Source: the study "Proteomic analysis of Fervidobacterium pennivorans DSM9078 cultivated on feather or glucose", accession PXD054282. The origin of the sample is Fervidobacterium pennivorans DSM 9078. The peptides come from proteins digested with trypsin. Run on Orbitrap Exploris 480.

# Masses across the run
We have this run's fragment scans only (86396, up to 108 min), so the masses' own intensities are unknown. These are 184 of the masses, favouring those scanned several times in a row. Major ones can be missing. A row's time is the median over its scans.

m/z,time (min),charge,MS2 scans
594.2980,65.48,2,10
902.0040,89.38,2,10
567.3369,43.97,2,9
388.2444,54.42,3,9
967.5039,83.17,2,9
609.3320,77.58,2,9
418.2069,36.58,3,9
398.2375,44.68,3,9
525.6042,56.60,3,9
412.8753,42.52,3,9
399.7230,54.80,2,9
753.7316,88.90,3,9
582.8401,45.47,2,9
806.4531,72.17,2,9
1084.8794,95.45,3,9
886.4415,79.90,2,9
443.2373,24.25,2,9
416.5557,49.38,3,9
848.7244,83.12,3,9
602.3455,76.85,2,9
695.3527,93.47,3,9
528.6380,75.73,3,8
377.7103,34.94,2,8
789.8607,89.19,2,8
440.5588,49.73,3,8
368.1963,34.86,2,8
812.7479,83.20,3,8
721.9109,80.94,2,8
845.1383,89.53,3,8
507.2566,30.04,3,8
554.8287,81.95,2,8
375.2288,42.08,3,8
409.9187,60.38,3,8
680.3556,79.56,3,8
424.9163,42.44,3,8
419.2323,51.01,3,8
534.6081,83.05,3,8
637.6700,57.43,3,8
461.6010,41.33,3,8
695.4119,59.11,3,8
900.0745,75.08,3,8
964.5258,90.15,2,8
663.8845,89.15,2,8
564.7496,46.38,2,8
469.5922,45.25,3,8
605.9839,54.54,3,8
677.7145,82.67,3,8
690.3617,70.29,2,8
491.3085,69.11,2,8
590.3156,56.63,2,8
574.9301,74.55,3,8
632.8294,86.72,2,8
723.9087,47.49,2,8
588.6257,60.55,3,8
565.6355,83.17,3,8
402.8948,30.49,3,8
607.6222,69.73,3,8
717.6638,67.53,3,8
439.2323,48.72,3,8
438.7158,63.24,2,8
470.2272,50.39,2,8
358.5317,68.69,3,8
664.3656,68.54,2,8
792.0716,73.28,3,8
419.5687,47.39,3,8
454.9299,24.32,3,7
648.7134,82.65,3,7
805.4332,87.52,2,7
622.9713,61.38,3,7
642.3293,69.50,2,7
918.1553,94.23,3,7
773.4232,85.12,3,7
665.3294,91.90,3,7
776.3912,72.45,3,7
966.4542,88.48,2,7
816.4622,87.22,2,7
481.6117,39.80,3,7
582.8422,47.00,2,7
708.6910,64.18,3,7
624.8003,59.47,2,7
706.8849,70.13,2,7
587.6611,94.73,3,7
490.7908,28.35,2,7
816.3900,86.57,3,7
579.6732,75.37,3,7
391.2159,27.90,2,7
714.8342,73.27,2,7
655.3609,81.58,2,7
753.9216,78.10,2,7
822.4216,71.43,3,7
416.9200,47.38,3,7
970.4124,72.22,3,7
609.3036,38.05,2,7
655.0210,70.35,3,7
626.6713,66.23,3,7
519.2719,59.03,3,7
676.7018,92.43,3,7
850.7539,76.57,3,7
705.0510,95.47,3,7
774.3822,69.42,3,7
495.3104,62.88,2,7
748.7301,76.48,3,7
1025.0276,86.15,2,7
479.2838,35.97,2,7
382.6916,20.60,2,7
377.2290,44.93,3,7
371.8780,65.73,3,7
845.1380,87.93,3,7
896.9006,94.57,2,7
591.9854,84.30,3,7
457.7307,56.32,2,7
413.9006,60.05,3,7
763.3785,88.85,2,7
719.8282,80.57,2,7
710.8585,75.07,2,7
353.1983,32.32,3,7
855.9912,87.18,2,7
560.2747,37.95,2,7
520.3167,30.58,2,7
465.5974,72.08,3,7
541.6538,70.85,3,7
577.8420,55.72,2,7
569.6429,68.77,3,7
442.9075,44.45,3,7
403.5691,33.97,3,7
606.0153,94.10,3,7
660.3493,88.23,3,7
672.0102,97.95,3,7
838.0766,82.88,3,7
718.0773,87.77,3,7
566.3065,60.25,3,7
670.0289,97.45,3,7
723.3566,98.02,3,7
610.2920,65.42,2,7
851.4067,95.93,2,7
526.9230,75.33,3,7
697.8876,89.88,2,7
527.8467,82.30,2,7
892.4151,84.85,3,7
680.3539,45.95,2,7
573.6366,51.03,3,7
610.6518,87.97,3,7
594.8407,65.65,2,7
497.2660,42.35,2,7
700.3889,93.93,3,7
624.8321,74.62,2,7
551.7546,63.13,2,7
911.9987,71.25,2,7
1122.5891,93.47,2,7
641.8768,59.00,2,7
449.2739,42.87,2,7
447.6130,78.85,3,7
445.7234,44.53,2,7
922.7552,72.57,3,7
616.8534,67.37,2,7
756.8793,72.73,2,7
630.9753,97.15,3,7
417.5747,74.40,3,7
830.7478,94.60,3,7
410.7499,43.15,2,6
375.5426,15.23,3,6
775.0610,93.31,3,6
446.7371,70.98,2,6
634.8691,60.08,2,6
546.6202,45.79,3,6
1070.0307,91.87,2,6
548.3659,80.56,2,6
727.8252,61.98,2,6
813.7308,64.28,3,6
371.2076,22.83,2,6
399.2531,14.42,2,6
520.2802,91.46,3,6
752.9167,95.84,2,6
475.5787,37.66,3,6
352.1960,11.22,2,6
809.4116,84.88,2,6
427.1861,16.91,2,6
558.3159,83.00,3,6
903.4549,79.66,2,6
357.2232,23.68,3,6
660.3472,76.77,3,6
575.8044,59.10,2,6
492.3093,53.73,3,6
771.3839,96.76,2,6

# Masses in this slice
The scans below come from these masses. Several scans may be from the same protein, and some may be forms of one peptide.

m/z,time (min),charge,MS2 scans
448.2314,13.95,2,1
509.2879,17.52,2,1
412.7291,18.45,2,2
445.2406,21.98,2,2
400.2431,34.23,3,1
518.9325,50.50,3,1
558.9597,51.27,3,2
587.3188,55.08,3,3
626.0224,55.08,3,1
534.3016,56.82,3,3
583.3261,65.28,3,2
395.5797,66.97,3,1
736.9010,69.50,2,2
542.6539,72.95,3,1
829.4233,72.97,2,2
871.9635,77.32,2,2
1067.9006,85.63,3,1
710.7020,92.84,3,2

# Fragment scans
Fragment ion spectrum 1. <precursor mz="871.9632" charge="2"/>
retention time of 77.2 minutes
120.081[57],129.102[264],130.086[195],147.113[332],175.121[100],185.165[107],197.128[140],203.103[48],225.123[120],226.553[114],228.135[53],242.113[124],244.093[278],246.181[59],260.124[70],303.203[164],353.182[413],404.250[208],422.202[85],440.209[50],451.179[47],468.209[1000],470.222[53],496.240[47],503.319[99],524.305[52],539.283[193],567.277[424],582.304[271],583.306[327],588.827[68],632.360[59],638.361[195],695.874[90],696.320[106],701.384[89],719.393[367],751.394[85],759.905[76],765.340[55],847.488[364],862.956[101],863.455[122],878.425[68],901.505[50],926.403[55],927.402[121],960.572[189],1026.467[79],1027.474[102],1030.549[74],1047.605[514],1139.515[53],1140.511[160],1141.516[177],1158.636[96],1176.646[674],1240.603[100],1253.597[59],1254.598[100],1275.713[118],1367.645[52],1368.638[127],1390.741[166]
Rank 1: [Gln->pyro-Glu]-QIQDVESLKSEVTGVK [confident, 99%]
From: S-layer protein (Ferpe_1133, H9UCJ1)
Fragment assignments: 147.113 is y1, 246.181 is y2, 303.203 is y3, 404.250 is y4, 503.319 is y5, 632.360 is y6, 719.393 is y7, 847.488 is y8, 960.572 is y9, 1047.605 is y10, 524.305 is y10(2+), 1176.646 is y11, 588.827 is y11(2+), 1275.713 is y12, 638.361 is y12(2+), 1390.741 is y13, 695.874 is y13(2+), 759.905 is y14(2+), 225.123 is b2, 353.182 is b3, 468.209 is b4, 567.277 is b5, 696.320 is b6, 1240.603 is b11, 129.102 is y1-18, 130.086 is y1-17, 701.384 is y7-18, 1158.636 is y11-18, 751.394 is y14-17(2+), 451.179 is b4-17, 765.340 is b7-18, 878.425 is b8-18, 197.128 is a2, 539.283 is a5, 862.956 is prec-18(2+), 863.455 is prec-17(2+), 244.093 is int QD

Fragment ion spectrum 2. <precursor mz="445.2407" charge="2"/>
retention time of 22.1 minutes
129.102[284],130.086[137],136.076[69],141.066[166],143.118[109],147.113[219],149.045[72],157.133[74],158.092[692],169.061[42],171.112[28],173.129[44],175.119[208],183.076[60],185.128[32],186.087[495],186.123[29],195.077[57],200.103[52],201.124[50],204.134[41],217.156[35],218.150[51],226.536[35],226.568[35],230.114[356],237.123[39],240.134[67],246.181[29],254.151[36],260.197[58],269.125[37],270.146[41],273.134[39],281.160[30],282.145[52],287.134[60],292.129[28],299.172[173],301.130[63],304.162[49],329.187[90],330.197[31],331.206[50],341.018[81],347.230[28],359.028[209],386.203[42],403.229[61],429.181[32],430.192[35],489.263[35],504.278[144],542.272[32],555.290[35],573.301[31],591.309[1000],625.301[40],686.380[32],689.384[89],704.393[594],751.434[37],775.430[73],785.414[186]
Rank 1: NAISTVER [confident, 99%]
From: S-layer protein (Ferpe_1133, H9UCJ1)
Fragment assignments: 175.119 is y1, 304.162 is y2, 403.229 is y3, 504.278 is y4, 591.309 is y5, 704.393 is y6, 775.430 is y7, 186.087 is b2, 299.172 is b3, 386.203 is b4, 287.134 is y2-17, 573.301 is y5-18, 686.380 is y6-18, 169.061 is b2-17, 281.160 is b3-18, 282.145 is b3-17, 158.092 is a2, 157.133 is int AI-28, 173.129 is int IS-28, 185.128 is int AI, 201.124 is int IS

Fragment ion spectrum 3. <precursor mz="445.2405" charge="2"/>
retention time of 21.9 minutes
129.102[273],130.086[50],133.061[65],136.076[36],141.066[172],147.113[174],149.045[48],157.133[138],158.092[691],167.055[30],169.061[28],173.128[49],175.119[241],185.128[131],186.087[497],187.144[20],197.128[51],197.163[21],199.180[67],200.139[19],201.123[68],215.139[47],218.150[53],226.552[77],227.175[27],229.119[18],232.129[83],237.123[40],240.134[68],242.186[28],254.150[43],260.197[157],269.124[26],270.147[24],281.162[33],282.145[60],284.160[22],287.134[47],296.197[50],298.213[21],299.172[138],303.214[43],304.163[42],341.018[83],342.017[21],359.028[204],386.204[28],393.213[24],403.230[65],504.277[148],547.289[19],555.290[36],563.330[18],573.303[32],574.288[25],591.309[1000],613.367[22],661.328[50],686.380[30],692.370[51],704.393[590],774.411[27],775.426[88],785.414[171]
The same precursor as scan 2 and at about the same time. Shared peaks include scan 2's b4, y1, y2, y3, y4, y5, y6 and y7.
Rank 1: NAISTVER [confident, 99%]
From: S-layer protein (Ferpe_1133, H9UCJ1)
Fragment assignments: 175.119 is y1, 304.163 is y2, 403.230 is y3, 504.277 is y4, 591.309 is y5, 704.393 is y6, 775.426 is y7, 186.087 is b2, 299.172 is b3, 386.204 is b4, 287.134 is y2-17, 573.303 is y5-18, 574.288 is y5-17, 686.380 is y6-18, 169.061 is b2-17, 281.162 is b3-18, 282.145 is b3-17, 158.092 is a2, 157.133 is int AI-28, 173.128 is int IS-28, 185.128 is int AI, 201.123 is int IS, 229.119 is int VE

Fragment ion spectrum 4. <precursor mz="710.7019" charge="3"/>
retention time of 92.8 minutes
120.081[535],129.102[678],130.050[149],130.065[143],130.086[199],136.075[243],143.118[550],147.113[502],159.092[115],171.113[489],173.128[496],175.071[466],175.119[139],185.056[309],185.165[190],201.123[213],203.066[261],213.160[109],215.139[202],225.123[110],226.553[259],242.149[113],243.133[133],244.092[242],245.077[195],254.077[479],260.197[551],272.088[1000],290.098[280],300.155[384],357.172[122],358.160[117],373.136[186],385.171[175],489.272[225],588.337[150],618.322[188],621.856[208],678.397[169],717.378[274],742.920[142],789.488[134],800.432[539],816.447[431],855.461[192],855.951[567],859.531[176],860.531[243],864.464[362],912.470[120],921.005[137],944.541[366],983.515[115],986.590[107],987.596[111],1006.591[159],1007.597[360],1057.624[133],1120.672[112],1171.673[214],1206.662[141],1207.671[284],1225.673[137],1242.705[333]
Rank 1: DSSLQDEIANLKVEVNDLK [confident, 99%]
From: S-layer protein (Ferpe_1133, H9UCJ1)
Fragment assignments: 147.113 is y1, 260.197 is y2, 588.337 is y5, 717.378 is y6, 816.447 is y7, 944.541 is y8, 1057.624 is y9, 1171.673 is y10, 1242.705 is y11, 621.856 is y11(2+), 678.397 is y12(2+), 742.920 is y13(2+), 800.432 is y14(2+), 864.464 is y15(2+), 921.005 is y16(2+), 203.066 is b2, 290.098 is b3, 129.102 is y1-18, 130.086 is y1-17, 1225.673 is y11-17, 855.461 is y15-18(2+), 855.951 is y15-17(2+), 185.056 is b2-18, 272.088 is b3-18, 385.171 is b4-18, 175.071 is a2, 173.128 is int SL-28, 201.123 is int SL, 215.139 is int EI-28, 225.123 is int EI-18, 242.149 is int LQ, 243.133 is int EI, 244.092 is int QD, 245.077 is int DE, 358.160 is int DEI, 373.136 is int QDE

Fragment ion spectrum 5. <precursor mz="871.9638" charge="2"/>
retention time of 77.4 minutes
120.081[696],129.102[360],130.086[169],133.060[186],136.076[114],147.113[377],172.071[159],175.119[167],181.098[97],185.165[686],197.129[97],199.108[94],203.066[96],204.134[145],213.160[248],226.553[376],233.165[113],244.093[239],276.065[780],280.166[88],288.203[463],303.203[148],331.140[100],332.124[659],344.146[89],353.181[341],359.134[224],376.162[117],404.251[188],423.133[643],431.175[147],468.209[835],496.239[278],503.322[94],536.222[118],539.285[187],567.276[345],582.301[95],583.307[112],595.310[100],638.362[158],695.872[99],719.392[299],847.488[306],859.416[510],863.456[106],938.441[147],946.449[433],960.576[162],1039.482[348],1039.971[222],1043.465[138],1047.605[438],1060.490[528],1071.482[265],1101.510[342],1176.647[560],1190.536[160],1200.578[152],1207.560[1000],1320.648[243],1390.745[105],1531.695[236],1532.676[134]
Same precursor as scan 1 and at about the same time. Recurring here: scan 1's y7, y8, y9, y10, y11, y12(2+), y13 and y13(2+).
Rank 1: [Gln->pyro-Glu]-QIQDVESLKSEVTGVK [confident, 99%]
From: S-layer protein (Ferpe_1133, H9UCJ1)
Fragment assignments: 147.113 is y1, 303.203 is y3, 404.251 is y4, 503.322 is y5, 719.392 is y7, 847.488 is y8, 960.576 is y9, 1047.605 is y10, 1176.647 is y11, 638.362 is y12(2+), 1390.745 is y13, 695.872 is y13(2+), 353.181 is b3, 468.209 is b4, 567.276 is b5, 129.102 is y1-18, 130.086 is y1-17, 197.129 is a2, 539.285 is a5, 863.456 is prec-17(2+), 344.146 is int DVE, 431.175 is int DVES
Looks chimeric with: DC[Carbamidomethyl]FIFNSPTEEDIR (2+, m/z 871.89): 175.119 is y1, 276.065 is b2, 288.203 is y2, 423.133 is b3, 859.416 is y7, 946.449 is y8, 1060.490 is y9, 1207.560 is y10, 1320.648 is y11

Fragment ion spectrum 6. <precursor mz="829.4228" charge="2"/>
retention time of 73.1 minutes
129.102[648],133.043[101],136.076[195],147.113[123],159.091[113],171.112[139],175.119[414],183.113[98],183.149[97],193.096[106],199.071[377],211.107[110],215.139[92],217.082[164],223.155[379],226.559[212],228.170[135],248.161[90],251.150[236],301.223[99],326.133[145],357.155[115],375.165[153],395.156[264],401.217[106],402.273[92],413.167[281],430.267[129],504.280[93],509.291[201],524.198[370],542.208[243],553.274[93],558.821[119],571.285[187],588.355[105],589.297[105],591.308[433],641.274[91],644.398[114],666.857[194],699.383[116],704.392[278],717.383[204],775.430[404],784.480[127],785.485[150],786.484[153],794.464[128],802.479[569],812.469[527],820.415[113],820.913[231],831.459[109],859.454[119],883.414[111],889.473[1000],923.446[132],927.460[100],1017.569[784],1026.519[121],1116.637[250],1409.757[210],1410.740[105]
Against scan 2, this peptide measures about 768.36 Da heavier. Recurring here: that scan's y1, y4, y5, y6 and y7.
Rank 1: [Gln->pyro-Glu]-QVDSEVKNAISTVER [confident, 99%]
From: S-layer protein (Ferpe_1133, H9UCJ1)
Fragment assignments: 175.119 is y1, 504.280 is y4, 591.308 is y5, 704.392 is y6, 775.430 is y7, 889.473 is y8, 1017.569 is y9, 509.291 is y9(2+), 1116.637 is y10, 558.821 is y10(2+), 666.857 is y12(2+), 211.107 is b2, 326.133 is b3, 413.167 is b4, 542.208 is b5, 641.274 is b6, 883.414 is b8, 193.096 is b2-18, 395.156 is b4-18, 524.198 is b5-18, 183.113 is a2, 820.415 is prec-18(2+), 820.913 is prec-17(2+), 199.071 is int SE-18, 217.082 is int SE, 228.170 is int VK

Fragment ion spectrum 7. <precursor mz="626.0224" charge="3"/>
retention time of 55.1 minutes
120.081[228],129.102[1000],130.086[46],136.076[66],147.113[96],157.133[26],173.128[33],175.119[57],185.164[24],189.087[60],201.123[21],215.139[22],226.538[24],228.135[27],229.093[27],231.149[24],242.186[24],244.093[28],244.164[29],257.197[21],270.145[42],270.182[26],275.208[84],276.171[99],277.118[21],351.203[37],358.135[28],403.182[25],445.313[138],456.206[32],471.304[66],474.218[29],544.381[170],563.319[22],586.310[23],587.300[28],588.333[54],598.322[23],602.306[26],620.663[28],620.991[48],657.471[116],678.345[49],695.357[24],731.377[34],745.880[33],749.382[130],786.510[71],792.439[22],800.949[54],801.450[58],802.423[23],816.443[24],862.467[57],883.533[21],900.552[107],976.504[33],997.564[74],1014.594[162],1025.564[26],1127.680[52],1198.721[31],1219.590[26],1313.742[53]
Rank 1: FKSTVDALNNEIVGLKK [confident, 99%]
From: S-layer protein (Ferpe_1133, H9UCJ1)
Fragment assignments: 147.113 is y1, 275.208 is y2, 445.313 is y4, 544.381 is y5, 657.471 is y6, 786.510 is y7, 900.552 is y8, 1014.594 is y9, 1127.680 is y10, 1198.721 is y11, 1313.742 is y12, 800.949 is y15(2+), 276.171 is b2, 563.319 is b5, 678.345 is b6, 749.382 is b7, 862.467 is b8, 976.504 is b9, 1219.590 is b11, 129.102 is y1-18, 130.086 is y1-17, 257.197 is y2-18, 883.533 is y8-17, 997.564 is y9-17, 731.377 is b7-18, 173.128 is int TV-28, 189.087 is int ST, 201.123 is int TV, 228.135 is int LN, 229.093 is int NN, 242.186 is int LK, 244.093 is int NE, 270.182 is int IVG, 358.135 is int NNE, 403.182 is int STVD, 120.081 is immonium F, 801.450 is y15(2+) iso1

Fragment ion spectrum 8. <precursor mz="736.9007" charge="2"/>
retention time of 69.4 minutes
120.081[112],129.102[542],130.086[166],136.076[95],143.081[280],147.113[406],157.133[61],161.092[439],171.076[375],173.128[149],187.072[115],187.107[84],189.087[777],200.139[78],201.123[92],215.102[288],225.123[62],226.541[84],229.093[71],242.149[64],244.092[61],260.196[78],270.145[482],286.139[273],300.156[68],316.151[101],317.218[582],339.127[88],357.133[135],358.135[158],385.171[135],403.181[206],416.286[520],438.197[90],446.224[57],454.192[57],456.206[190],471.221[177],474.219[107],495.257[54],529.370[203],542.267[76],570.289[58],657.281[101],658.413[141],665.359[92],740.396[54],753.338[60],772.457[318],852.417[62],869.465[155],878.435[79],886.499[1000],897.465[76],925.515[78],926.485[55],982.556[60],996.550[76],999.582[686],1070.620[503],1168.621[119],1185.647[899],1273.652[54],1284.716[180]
Rank 1: STVDALNNEIVGLK [confident, 99%]
From: S-layer protein (Ferpe_1133, H9UCJ1)
Fragment assignments: 147.113 is y1, 260.196 is y2, 317.218 is y3, 416.286 is y4, 529.370 is y5, 658.413 is y6, 772.457 is y7, 886.499 is y8, 999.582 is y9, 1070.620 is y10, 1185.647 is y11, 1284.716 is y12, 189.087 is b2, 403.181 is b4, 474.219 is b5, 129.102 is y1-18, 130.086 is y1-17, 869.465 is y8-17, 982.556 is y9-17, 1168.621 is y11-17, 171.076 is b2-18, 270.145 is b3-18, 385.171 is b4-18, 456.206 is b5-18, 161.092 is a2, 446.224 is a5, 173.128 is int TV-28, 187.072 is int DA, 187.107 is int VD-28, 201.123 is int TV, 215.102 is int VD, 229.093 is int NN, 244.092 is int NE, 286.139 is int VDA, 300.156 is int DAL, 316.151 is int TVD, 358.135 is int NNE, 471.221 is int LNNE

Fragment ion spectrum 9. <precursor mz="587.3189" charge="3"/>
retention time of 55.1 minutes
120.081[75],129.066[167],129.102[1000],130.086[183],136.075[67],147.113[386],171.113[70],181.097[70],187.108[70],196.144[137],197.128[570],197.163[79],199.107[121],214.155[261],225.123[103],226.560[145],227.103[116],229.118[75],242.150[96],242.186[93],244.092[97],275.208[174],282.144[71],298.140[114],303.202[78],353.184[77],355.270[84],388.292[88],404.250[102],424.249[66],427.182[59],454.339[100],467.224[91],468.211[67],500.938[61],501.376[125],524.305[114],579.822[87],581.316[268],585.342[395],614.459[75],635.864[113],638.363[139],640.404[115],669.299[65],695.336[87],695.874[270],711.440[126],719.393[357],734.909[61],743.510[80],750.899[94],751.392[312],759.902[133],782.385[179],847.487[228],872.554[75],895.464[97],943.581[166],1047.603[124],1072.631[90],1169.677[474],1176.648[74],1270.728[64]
Relative to scan 5, this peptide measures about 17.02 Da heavier. Shared peaks include scan 5's y3, y4, y7, y8, y10, y11, y12(2+) and y13(2+).
Rank 1: QIQDVESLKSEVTGVK [confident, 99%]
From: S-layer protein (Ferpe_1133, H9UCJ1)
Fragment assignments: 147.113 is y1, 303.202 is y3, 404.250 is y4, 719.393 is y7, 847.487 is y8, 424.249 is y8(2+), 1047.603 is y10, 524.305 is y10(2+), 1176.648 is y11, 638.363 is y12(2+), 695.874 is y13(2+), 759.902 is y14(2+), 242.150 is b2, 129.102 is y1-18, 130.086 is y1-17, 579.822 is y11-18(2+), 750.899 is y14-18(2+), 751.392 is y14-17(2+), 225.123 is b2-17, 353.184 is b3-17, 467.224 is b4-18, 468.211 is b4-17, 695.336 is b6-18, 214.155 is a2, 581.316 is prec-18(3+)

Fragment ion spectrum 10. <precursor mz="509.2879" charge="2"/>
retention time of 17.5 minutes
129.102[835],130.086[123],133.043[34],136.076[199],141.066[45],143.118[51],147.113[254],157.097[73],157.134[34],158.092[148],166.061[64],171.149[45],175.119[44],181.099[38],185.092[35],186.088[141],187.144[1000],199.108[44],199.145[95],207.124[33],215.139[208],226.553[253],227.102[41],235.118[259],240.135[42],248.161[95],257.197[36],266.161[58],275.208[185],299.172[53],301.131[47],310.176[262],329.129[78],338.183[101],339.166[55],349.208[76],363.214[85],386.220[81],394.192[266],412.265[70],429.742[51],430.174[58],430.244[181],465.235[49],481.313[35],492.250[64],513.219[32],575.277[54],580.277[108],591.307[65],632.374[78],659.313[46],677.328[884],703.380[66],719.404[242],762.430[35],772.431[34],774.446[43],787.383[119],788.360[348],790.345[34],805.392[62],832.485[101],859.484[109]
Against scan 2, the neutral mass is about 128.09 Da heavier. The peaks in common include scan 2's b2 and b3. Shifted by that mass: scan 2's y4 to 632.374 (y5 here), y5 to 719.404 (y6 here), y6 to 832.485 (y7 here).
Rank 1: NAISTVERK [fairly confident, 90%]
From: S-layer protein (Ferpe_1133, H9UCJ1)
Fragment assignments: 147.113 is y1, 632.374 is y5, 719.404 is y6, 832.485 is y7, 186.088 is b2, 299.172 is b3, 129.102 is y1-18, 130.086 is y1-17, 158.092 is a2
Looks chimeric with: TLQPAC[Carbamidomethyl]TTK (2+, m/z 510.26): 215.139 is b2, 248.161 is y2, 349.208 is y3, 580.277 is y5, 677.328 is y6, 805.392 is y7

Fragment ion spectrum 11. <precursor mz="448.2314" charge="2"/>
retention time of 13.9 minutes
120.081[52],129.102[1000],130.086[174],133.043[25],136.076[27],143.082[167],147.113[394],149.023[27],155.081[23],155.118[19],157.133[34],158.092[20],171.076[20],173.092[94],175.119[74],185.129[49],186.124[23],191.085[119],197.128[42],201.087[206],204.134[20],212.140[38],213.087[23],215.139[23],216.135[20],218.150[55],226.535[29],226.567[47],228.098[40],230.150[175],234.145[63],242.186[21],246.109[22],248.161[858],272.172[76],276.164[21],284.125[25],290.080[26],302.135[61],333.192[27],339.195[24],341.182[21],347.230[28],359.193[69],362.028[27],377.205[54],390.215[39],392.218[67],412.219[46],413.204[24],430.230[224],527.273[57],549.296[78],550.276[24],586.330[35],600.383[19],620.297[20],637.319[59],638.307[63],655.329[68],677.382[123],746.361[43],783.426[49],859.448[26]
Rank 1: SMKSDISK [confident, 99%]
From: S-layer protein (Ferpe_1133, H9UCJ1)
Fragment assignments: 147.113 is y1, 234.145 is y2, 347.230 is y3, 677.382 is y6, 339.195 is y6(2+), 129.102 is y1-18, 130.086 is y1-17, 216.135 is y2-18, 191.085 is a2

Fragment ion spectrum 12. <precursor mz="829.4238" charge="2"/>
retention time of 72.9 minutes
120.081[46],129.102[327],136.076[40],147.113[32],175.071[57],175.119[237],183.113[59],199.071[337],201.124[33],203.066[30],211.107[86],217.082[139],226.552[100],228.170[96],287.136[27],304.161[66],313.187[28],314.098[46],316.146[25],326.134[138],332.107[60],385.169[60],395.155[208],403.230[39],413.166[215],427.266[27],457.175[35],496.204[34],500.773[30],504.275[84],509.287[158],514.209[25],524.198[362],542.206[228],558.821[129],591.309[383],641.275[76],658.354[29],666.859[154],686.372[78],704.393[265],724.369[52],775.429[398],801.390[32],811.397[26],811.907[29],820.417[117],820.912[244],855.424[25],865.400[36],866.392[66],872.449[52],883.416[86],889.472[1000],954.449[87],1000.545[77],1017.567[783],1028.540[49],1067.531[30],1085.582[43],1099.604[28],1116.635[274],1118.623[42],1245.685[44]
Same precursor as scan 6 and at about the same time. The peaks in common include scan 6's y6, y7, y8, y9, y9(2+), y10, y10(2+) and y12(2+).
Rank 1: [Gln->pyro-Glu]-QVDSEVKNAISTVER [confident, 99%]
From: S-layer protein (Ferpe_1133, H9UCJ1)
Fragment assignments: 175.119 is y1, 304.161 is y2, 403.230 is y3, 504.275 is y4, 591.309 is y5, 704.393 is y6, 775.429 is y7, 889.472 is y8, 1017.567 is y9, 509.287 is y9(2+), 1116.635 is y10, 558.821 is y10(2+), 1245.685 is y11, 666.859 is y12(2+), 724.369 is y13(2+), 211.107 is b2, 326.134 is b3, 413.166 is b4, 542.206 is b5, 641.275 is b6, 883.416 is b8, 954.449 is b9, 1067.531 is b10, 287.136 is y2-17, 872.449 is y8-17, 1000.545 is y9-17, 500.773 is y9-17(2+), 1099.604 is y10-17, 395.155 is b4-18, 524.198 is b5-18, 865.400 is b8-18, 866.392 is b8-17, 183.113 is a2, 385.169 is a4, 855.424 is a8, 820.417 is prec-18(2+), 820.912 is prec-17(2+), 175.071 is int DS-28, 199.071 is int SE-18, 201.124 is int IS, 203.066 is int DS, 217.082 is int SE, 228.170 is int VK, 314.098 is int DSE-18, 332.107 is int DSE, 427.266 is int KNAI

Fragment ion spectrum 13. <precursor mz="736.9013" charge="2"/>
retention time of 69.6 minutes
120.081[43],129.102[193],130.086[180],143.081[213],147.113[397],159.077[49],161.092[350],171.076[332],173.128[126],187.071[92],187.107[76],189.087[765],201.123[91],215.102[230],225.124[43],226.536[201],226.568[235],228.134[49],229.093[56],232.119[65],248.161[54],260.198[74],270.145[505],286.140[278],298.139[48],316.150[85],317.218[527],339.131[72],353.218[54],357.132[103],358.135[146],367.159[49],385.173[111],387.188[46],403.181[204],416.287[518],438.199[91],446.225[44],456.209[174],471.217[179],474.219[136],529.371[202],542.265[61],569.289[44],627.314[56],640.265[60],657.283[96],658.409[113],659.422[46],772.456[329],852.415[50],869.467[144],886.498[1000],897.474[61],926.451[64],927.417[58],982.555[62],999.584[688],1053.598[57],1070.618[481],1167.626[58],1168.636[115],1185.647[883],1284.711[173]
The same precursor as scan 8 and at about the same time. Recurring here: scan 8's y5, y6, y7, y8, y9, y10, y11 and y12.
Rank 1: STVDALNNEIVGLK [confident, 99%]
From: S-layer protein (Ferpe_1133, H9UCJ1)
Fragment assignments: 147.113 is y1, 260.198 is y2, 317.218 is y3, 416.287 is y4, 529.371 is y5, 658.409 is y6, 772.456 is y7, 886.498 is y8, 999.584 is y9, 1070.618 is y10, 1185.647 is y11, 1284.711 is y12, 189.087 is b2, 403.181 is b4, 474.219 is b5, 129.102 is y1-18, 130.086 is y1-17, 869.467 is y8-17, 982.555 is y9-17, 1053.598 is y10-17, 1167.626 is y11-18, 171.076 is b2-18, 270.145 is b3-18, 385.173 is b4-18, 456.209 is b5-18, 569.289 is b6-18, 161.092 is a2, 446.225 is a5, 159.077 is int DA-28, 173.128 is int TV-28, 187.071 is int DA, 187.107 is int VD-28, 201.123 is int TV, 215.102 is int VD, 228.134 is int LN, 229.093 is int NN, 286.140 is int VDA, 298.139 is int TVD-18, 316.150 is int TVD, 358.135 is int NNE, 387.188 is int TVDA, 471.217 is int LNNE

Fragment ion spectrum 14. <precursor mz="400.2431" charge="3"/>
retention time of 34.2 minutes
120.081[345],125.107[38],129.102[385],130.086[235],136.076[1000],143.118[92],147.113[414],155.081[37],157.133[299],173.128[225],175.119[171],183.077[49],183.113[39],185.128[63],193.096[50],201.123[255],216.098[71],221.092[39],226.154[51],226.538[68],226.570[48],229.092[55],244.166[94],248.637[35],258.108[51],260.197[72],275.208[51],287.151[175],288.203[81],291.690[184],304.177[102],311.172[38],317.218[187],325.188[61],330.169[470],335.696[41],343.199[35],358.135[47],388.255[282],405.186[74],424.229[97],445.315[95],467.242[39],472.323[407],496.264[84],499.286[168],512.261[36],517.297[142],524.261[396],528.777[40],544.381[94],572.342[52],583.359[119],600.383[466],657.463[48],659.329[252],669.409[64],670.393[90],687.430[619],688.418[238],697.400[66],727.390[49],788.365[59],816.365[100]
Compared with scan 7, the neutral mass is about 677.34 Da lighter. Shared peaks include scan 7's y1, y2, y4, y5 and y6. Moved by the same mass: scan 7's b8 to 185.128 (b2 here).
Rank 1: ALNNEIVGLKK [fairly confident, 85%]
From: S-layer protein (Ferpe_1133, H9UCJ1)
Fragment assignments: 147.113 is y1, 275.208 is y2, 445.315 is y4, 544.381 is y5, 657.463 is y6, 185.128 is b2, 129.102 is y1-18, 130.086 is y1-17, 499.286 is y9-17(2+), 157.133 is a2

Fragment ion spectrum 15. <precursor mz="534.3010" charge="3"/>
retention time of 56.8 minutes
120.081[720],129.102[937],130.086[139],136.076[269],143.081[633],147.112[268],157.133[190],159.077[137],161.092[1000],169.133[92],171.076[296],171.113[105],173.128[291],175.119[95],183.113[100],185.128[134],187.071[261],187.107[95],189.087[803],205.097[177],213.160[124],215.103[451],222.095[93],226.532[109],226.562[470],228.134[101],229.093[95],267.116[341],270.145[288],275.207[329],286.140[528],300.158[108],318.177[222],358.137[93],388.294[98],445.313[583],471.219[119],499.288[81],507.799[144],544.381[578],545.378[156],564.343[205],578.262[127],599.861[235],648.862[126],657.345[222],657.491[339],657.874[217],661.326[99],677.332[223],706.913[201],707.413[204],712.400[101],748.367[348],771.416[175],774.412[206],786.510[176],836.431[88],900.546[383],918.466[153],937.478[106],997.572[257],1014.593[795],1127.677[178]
Compared with scan 13, this peptide measures about 128.09 Da heavier. Shared peaks include that scan's b2 and y1. Shifted by that mass: scan 13's y2 to 388.294 (y3 here), y3 to 445.313 (y4 here), y4 to 544.381 (y5 here), y6 to 786.510 (y7 here), y7 to 900.546 (y8 here).
Rank 1: STVDALNNEIVGLKK [confident, 99%]
From: S-layer protein (Ferpe_1133, H9UCJ1)
Fragment assignments: 147.112 is y1, 275.207 is y2, 388.294 is y3, 445.313 is y4, 544.381 is y5, 786.510 is y7, 900.546 is y8, 1014.593 is y9, 507.799 is y9(2+), 1127.677 is y10, 564.343 is y10(2+), 599.861 is y11(2+), 706.913 is y13(2+), 189.087 is b2, 129.102 is y1-18, 130.086 is y1-17, 997.572 is y9-17, 499.288 is y9-17(2+), 648.862 is y12-17(2+), 171.076 is b2-18, 270.145 is b3-18, 161.092 is a2, 157.133 is int AL-28, 159.077 is int DA-28, 171.113 is int GL, 185.128 is int AL, 187.071 is int DA, 187.107 is int VD-28, 213.160 is int IV, 215.103 is int VD, 228.134 is int LN, 229.093 is int NN, 286.140 is int VDA, 358.137 is int NNE, 471.219 is int LNNE, 707.413 is y13(2+) iso1
Looks chimeric with: FGIAVMEGNK (2+, m/z 533.27): 205.097 is b2, 318.177 is y3, 578.262 is y5, 677.332 is y6, 748.367 is b7, 918.466 is y9

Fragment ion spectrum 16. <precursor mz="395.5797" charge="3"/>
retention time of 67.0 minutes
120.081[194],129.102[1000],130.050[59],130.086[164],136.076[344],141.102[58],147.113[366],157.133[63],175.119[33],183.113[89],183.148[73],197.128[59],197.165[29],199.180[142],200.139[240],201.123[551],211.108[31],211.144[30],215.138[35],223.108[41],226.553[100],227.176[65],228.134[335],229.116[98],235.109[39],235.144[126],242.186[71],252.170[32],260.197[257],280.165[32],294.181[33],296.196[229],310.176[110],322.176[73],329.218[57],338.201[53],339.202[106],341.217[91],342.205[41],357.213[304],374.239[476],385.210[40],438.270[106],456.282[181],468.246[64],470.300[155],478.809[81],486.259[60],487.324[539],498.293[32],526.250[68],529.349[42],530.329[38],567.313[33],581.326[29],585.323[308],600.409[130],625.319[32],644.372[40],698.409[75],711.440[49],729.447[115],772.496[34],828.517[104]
Rank 1: DLKVEIINLK [confident, 99%]
From: S-layer protein (Ferpe_1133, H9UCJ1)
Fragment assignments: 147.113 is y1, 260.197 is y2, 374.239 is y3, 487.324 is y4, 600.409 is y5, 729.447 is y6, 828.517 is y7, 478.809 is y8(2+), 229.116 is b2, 357.213 is b3, 456.282 is b4, 585.323 is b5, 698.409 is b6, 129.102 is y1-18, 130.086 is y1-17, 242.186 is y2-18, 470.300 is y4-17, 711.440 is y6-18, 211.108 is b2-18, 339.202 is b3-18, 438.270 is b4-18, 567.313 is b5-18, 201.123 is a2, 329.218 is a3, 199.180 is int II-28, 200.139 is int IN-28, 227.176 is int II, 228.134 is int IN, 341.217 is int IIN, 342.205 is int VEI

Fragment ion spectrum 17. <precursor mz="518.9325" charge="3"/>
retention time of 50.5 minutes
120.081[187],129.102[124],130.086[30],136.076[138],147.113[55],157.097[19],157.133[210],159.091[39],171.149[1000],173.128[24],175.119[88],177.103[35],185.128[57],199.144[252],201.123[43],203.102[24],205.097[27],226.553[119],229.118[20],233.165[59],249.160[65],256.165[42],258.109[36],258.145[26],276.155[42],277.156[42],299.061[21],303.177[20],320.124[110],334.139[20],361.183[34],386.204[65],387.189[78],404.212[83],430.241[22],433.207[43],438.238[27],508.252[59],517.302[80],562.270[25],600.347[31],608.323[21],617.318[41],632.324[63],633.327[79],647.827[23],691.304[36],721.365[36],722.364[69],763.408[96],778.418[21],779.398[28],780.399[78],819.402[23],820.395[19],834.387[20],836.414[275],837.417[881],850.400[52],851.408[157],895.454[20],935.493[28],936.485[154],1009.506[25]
Rank 1: IFADVNSMKSDISK [leaning, 65%]
From: S-layer protein (Ferpe_1133, H9UCJ1), if the peptide is right
Fragment assignments: 147.113 is y1, 895.454 is y8, 1009.506 is y9, 647.827 is y12(2+), 721.365 is y13(2+), 129.102 is y1-18, 130.086 is y1-17, 233.165 is a2, 120.081 is immonium F

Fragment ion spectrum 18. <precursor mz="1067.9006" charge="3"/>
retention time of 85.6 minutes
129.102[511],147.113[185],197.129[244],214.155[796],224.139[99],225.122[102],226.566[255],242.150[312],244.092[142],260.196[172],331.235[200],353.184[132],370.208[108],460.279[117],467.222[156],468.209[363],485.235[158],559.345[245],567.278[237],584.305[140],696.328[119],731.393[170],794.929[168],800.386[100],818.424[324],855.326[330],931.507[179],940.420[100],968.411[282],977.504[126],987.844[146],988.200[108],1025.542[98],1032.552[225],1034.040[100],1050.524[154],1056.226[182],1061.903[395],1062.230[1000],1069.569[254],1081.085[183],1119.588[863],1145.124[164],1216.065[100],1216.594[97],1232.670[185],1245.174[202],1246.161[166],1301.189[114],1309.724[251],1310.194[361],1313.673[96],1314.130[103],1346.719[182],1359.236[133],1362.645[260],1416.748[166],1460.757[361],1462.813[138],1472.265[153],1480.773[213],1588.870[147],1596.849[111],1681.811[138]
Against scan 9, this peptide measures about 1441.75 Da heavier. Shared peaks include scan 9's b2 and y1. Moved by the same mass, divided by the ion's charge: that scan's y8(2+) to 1145.124 (y22(2+) here), y10(2+) to 1245.174 (y24(2+) here), y12(2+) to 1359.236 (y26(2+) here), y13(2+) to 1416.748 (y27(2+) here), y14(2+) to 1480.773 (y28(2+) here).
Rank 1: QIQDVESLKSEVTGVKNNISTLSGDVEALK [confident, 99%]
From: S-layer protein (Ferpe_1133, H9UCJ1)
Fragment assignments: 147.113 is y1, 260.196 is y2, 331.235 is y3, 460.279 is y4, 559.345 is y5, 731.393 is y7, 818.424 is y8, 931.507 is y9, 1032.552 is y10, 1119.588 is y11, 1232.670 is y12, 1346.719 is y13, 1460.757 is y14, 1588.870 is y15, 794.929 is y15(2+), 1145.124 is y22(2+), 1245.174 is y24(2+), 1359.236 is y26(2+), 1416.748 is y27(2+), 1480.773 is y28(2+), 242.150 is b2, 370.208 is b3, 485.235 is b4, 584.305 is b5, 800.386 is b7, 129.102 is y1-18, 1301.189 is y25-17(2+), 1472.265 is y28-17(2+), 224.139 is b2-18, 225.122 is b2-17, 353.184 is b3-17, 467.222 is b4-18, 468.209 is b4-17, 567.278 is b5-17, 696.328 is b6-17, 1313.673 is b25-17(2+), 214.155 is a2, 1061.903 is prec-18(3+), 1062.230 is prec-17(3+), 244.092 is int QD

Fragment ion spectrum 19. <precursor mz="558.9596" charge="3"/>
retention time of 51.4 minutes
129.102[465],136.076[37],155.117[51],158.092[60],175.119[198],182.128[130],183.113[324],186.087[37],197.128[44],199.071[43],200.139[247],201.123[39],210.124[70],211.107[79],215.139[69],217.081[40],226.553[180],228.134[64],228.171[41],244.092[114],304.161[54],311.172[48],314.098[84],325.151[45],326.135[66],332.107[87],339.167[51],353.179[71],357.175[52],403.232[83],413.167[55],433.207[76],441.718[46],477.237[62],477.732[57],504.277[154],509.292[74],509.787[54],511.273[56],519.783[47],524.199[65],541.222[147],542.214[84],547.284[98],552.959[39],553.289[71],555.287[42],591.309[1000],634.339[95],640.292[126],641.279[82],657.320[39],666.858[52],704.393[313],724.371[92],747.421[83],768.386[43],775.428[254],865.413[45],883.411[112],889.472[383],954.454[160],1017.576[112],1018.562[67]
Against scan 12, this peptide measures about 17.02 Da heavier. The peaks in common include scan 12's y5, y6, y7, y8, y9, y9(2+), y12(2+) and y13(2+). Moved by the same mass: that scan's b2 to 228.134.
Rank 1: QVDSEVKNAISTVER [confident, 99%]
From: S-layer protein (Ferpe_1133, H9UCJ1)
Fragment assignments: 175.119 is y1, 304.161 is y2, 403.232 is y3, 504.277 is y4, 591.309 is y5, 704.393 is y6, 775.428 is y7, 889.472 is y8, 1017.576 is y9, 509.292 is y9(2+), 666.858 is y12(2+), 724.371 is y13(2+), 228.134 is b2, 158.092 is y1-17, 210.124 is b2-18, 211.107 is b2-17, 325.151 is b3-18, 326.135 is b3-17, 413.167 is b4-17, 541.222 is b5-18, 542.214 is b5-17, 640.292 is b6-18, 641.279 is b6-17, 768.386 is b7-18, 883.411 is b8-17, 441.718 is b8-18(2+), 954.454 is b9-17, 477.237 is b9-18(2+), 477.732 is b9-17(2+), 200.139 is a2, 552.959 is prec-18(3+), 553.289 is prec-17(3+), 183.113 is int IS-18, 186.087 is int NA, 199.071 is int SE-18, 201.123 is int IS, 217.081 is int SE, 228.171 is int VK, 314.098 is int DSE-18, 332.107 is int DSE

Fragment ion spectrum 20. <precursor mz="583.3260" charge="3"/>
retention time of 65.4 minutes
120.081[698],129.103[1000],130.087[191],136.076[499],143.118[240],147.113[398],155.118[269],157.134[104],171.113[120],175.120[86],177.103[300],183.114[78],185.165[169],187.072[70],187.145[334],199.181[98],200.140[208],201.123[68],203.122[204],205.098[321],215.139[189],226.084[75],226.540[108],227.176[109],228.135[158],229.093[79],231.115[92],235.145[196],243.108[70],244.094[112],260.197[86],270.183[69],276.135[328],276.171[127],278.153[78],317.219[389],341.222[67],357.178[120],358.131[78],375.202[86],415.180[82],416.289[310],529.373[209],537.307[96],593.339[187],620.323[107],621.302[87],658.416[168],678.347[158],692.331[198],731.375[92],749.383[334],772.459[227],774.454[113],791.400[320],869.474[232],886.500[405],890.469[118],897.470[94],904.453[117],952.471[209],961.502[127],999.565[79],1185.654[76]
Compared with scan 7, the neutral mass is about 128.09 Da lighter. Recurring here: scan 7's b2, b6, b7 and y1. Shifted by that mass: scan 7's y4 to 317.219 (y3 here), y5 to 416.289 (y4 here), y6 to 529.373 (y5 here), y7 to 658.416 (y6 here), y8 to 772.459 (y7 here).
Rank 1: FKSTVDALNNEIVGLK [confident, 99%]
From: S-layer protein (Ferpe_1133, H9UCJ1)
Fragment assignments: 147.113 is y1, 260.197 is y2, 317.219 is y3, 416.289 is y4, 529.373 is y5, 658.416 is y6, 772.459 is y7, 886.500 is y8, 1185.654 is y11, 276.171 is b2, 678.347 is b6, 749.383 is b7, 129.103 is y1-18, 130.087 is y1-17, 869.474 is y8-17, 731.375 is b7-18, 270.183 is int IVG, 357.178 is int NEI, 120.081 is immonium F

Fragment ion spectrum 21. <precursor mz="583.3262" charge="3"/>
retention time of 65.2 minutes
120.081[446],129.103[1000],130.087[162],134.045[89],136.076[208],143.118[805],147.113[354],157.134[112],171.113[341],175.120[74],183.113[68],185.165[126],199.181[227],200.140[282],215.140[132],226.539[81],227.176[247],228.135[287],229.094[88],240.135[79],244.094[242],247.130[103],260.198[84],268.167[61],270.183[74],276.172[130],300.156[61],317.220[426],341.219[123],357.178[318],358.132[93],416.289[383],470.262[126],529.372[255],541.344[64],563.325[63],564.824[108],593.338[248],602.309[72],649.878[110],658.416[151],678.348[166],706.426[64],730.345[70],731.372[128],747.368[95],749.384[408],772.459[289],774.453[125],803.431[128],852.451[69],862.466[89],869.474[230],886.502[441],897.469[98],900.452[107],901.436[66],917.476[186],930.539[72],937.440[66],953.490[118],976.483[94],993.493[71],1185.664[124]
Same precursor as scan 20 and at about the same time. The peaks in common include that scan's y1, y2, y3, y4, y5, y6, y7 and y8.
Rank 1: FKSTVDALNNEIVGLK [confident, 99%]
From: S-layer protein (Ferpe_1133, H9UCJ1)
Fragment assignments: 147.113 is y1, 260.198 is y2, 317.220 is y3, 416.289 is y4, 529.372 is y5, 658.416 is y6, 772.459 is y7, 886.502 is y8, 276.172 is b2, 563.325 is b5, 678.348 is b6, 749.384 is b7, 862.466 is b8, 129.103 is y1-18, 130.087 is y1-17, 869.474 is y8-17, 731.372 is b7-18, 270.183 is int IVG, 300.156 is int DAL, 357.178 is int NEI, 120.081 is immonium F

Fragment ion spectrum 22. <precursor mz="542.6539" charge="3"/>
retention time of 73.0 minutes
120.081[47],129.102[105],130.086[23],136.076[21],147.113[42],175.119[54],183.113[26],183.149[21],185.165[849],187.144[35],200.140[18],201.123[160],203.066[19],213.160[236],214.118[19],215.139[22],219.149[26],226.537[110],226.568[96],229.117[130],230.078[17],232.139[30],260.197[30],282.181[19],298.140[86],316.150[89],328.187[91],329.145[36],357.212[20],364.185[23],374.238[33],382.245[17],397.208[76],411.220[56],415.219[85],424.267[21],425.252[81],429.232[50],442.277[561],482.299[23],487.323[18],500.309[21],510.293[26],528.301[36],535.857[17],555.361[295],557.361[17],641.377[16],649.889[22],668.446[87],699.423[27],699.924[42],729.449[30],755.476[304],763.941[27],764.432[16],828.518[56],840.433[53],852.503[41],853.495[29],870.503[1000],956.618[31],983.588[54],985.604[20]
Relative to scan 16, the neutral mass is about 441.22 Da heavier. Recurring here: scan 16's y1, y2, y3, y4, y6 and y7. Shifted by that mass, divided by the ion's charge: that scan's y8(2+) to 699.423 (y12(2+) here).
Rank 1: VEVNDLKVEIINLK [fairly confident, 90%]
From: S-layer protein (Ferpe_1133, H9UCJ1)
Fragment assignments: 147.113 is y1, 260.197 is y2, 374.238 is y3, 487.323 is y4, 729.449 is y6, 828.518 is y7, 956.618 is y8, 649.889 is y11(2+), 699.423 is y12(2+), 763.941 is y13(2+), 229.117 is b2, 328.187 is b3, 129.102 is y1-18, 130.086 is y1-17, 357.212 is y3-17, 641.377 is y11-17(2+), 201.123 is a2, 699.924 is y12(2+) iso1
Looks chimeric with: VIDSLIPIGR (2+, m/z 541.83): 175.119 is y1, 213.160 is b2, 232.139 is y2, 415.219 is b4, 442.277 is y4, 528.301 is b5, 555.361 is y5, 668.446 is y6, 755.476 is y7, 870.503 is y8, 983.588 is y9

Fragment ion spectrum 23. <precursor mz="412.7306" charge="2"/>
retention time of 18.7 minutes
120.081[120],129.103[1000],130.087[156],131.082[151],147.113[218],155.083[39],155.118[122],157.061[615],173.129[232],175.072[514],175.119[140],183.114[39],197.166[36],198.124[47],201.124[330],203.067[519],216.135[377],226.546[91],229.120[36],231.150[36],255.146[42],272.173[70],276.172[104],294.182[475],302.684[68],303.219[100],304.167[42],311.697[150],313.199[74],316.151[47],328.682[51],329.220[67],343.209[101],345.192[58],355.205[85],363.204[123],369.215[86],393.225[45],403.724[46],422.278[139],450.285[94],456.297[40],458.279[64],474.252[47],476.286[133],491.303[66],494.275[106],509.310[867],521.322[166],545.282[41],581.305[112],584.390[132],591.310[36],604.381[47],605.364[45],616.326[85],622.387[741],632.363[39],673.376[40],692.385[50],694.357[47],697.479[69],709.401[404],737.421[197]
Rank 1: SDISKFK [confident, 99%]
From: S-layer protein (Ferpe_1133, H9UCJ1)
Fragment assignments: 147.113 is y1, 294.182 is y2, 422.278 is y3, 509.310 is y4, 737.421 is y6, 369.215 is y6(2+), 203.067 is b2, 316.151 is b3, 129.103 is y1-18, 130.087 is y1-17, 276.172 is y2-18, 491.303 is y4-18, 604.381 is y5-18, 605.364 is y5-17, 175.072 is a2, 403.724 is prec-18(2+), 173.129 is int IS-28, 183.114 is int IS-18, 198.124 is int SK-18, 201.124 is int IS, 216.135 is int SK, 229.120 is int DI, 329.220 is int ISK, 345.192 is int SKF-18, 363.204 is int SKF, 476.286 is int ISKF, 120.081 is immonium F

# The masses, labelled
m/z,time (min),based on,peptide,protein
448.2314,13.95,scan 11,SMKSDISK,S-layer protein (H9UCJ1)
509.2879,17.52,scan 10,NAISTVERK,S-layer protein (H9UCJ1)
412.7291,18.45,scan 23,SDISKFK,S-layer protein (H9UCJ1)
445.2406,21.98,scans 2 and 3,NAISTVER,S-layer protein (H9UCJ1)
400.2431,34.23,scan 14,ALNNEIVGLKK,S-layer protein (H9UCJ1)
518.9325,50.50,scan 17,IFADVNSMKSDISK (uncertain),"S-layer protein (H9UCJ1), if the peptide is right"
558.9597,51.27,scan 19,QVDSEVKNAISTVER,S-layer protein (H9UCJ1)
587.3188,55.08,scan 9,QIQDVESLKSEVTGVK,S-layer protein (H9UCJ1)
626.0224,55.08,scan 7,FKSTVDALNNEIVGLKK,S-layer protein (H9UCJ1)
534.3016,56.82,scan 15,STVDALNNEIVGLKK,S-layer protein (H9UCJ1)
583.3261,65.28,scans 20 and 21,FKSTVDALNNEIVGLK,S-layer protein (H9UCJ1)
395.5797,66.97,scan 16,DLKVEIINLK,S-layer protein (H9UCJ1)
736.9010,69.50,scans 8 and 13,STVDALNNEIVGLK,S-layer protein (H9UCJ1)
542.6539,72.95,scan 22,VEVNDLKVEIINLK,S-layer protein (H9UCJ1)
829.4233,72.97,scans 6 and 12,[Gln->pyro-Glu]-QVDSEVKNAISTVER,S-layer protein (H9UCJ1)
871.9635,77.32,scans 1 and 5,[Gln->pyro-Glu]-QIQDVESLKSEVTGVK,S-layer protein (H9UCJ1)
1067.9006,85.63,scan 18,QIQDVESLKSEVTGVKNNISTLSGDVEALK,S-layer protein (H9UCJ1)
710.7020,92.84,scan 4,DSSLQDEIANLKVEVNDLK,S-layer protein (H9UCJ1)

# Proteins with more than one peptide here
- Scans 1, 2, 3, 4, 5, 6, 7, 8, 9, 10, 11, 12, 13, 14, 15, 16, 18, 19, 20, 21, 22 and 23: 15 peptides of S-layer protein (Ferpe_1133, H9UCJ1). These scans cover residues 303-327, 329-370 and 377-406 of its 469 residues. Scan 17 may belong here too.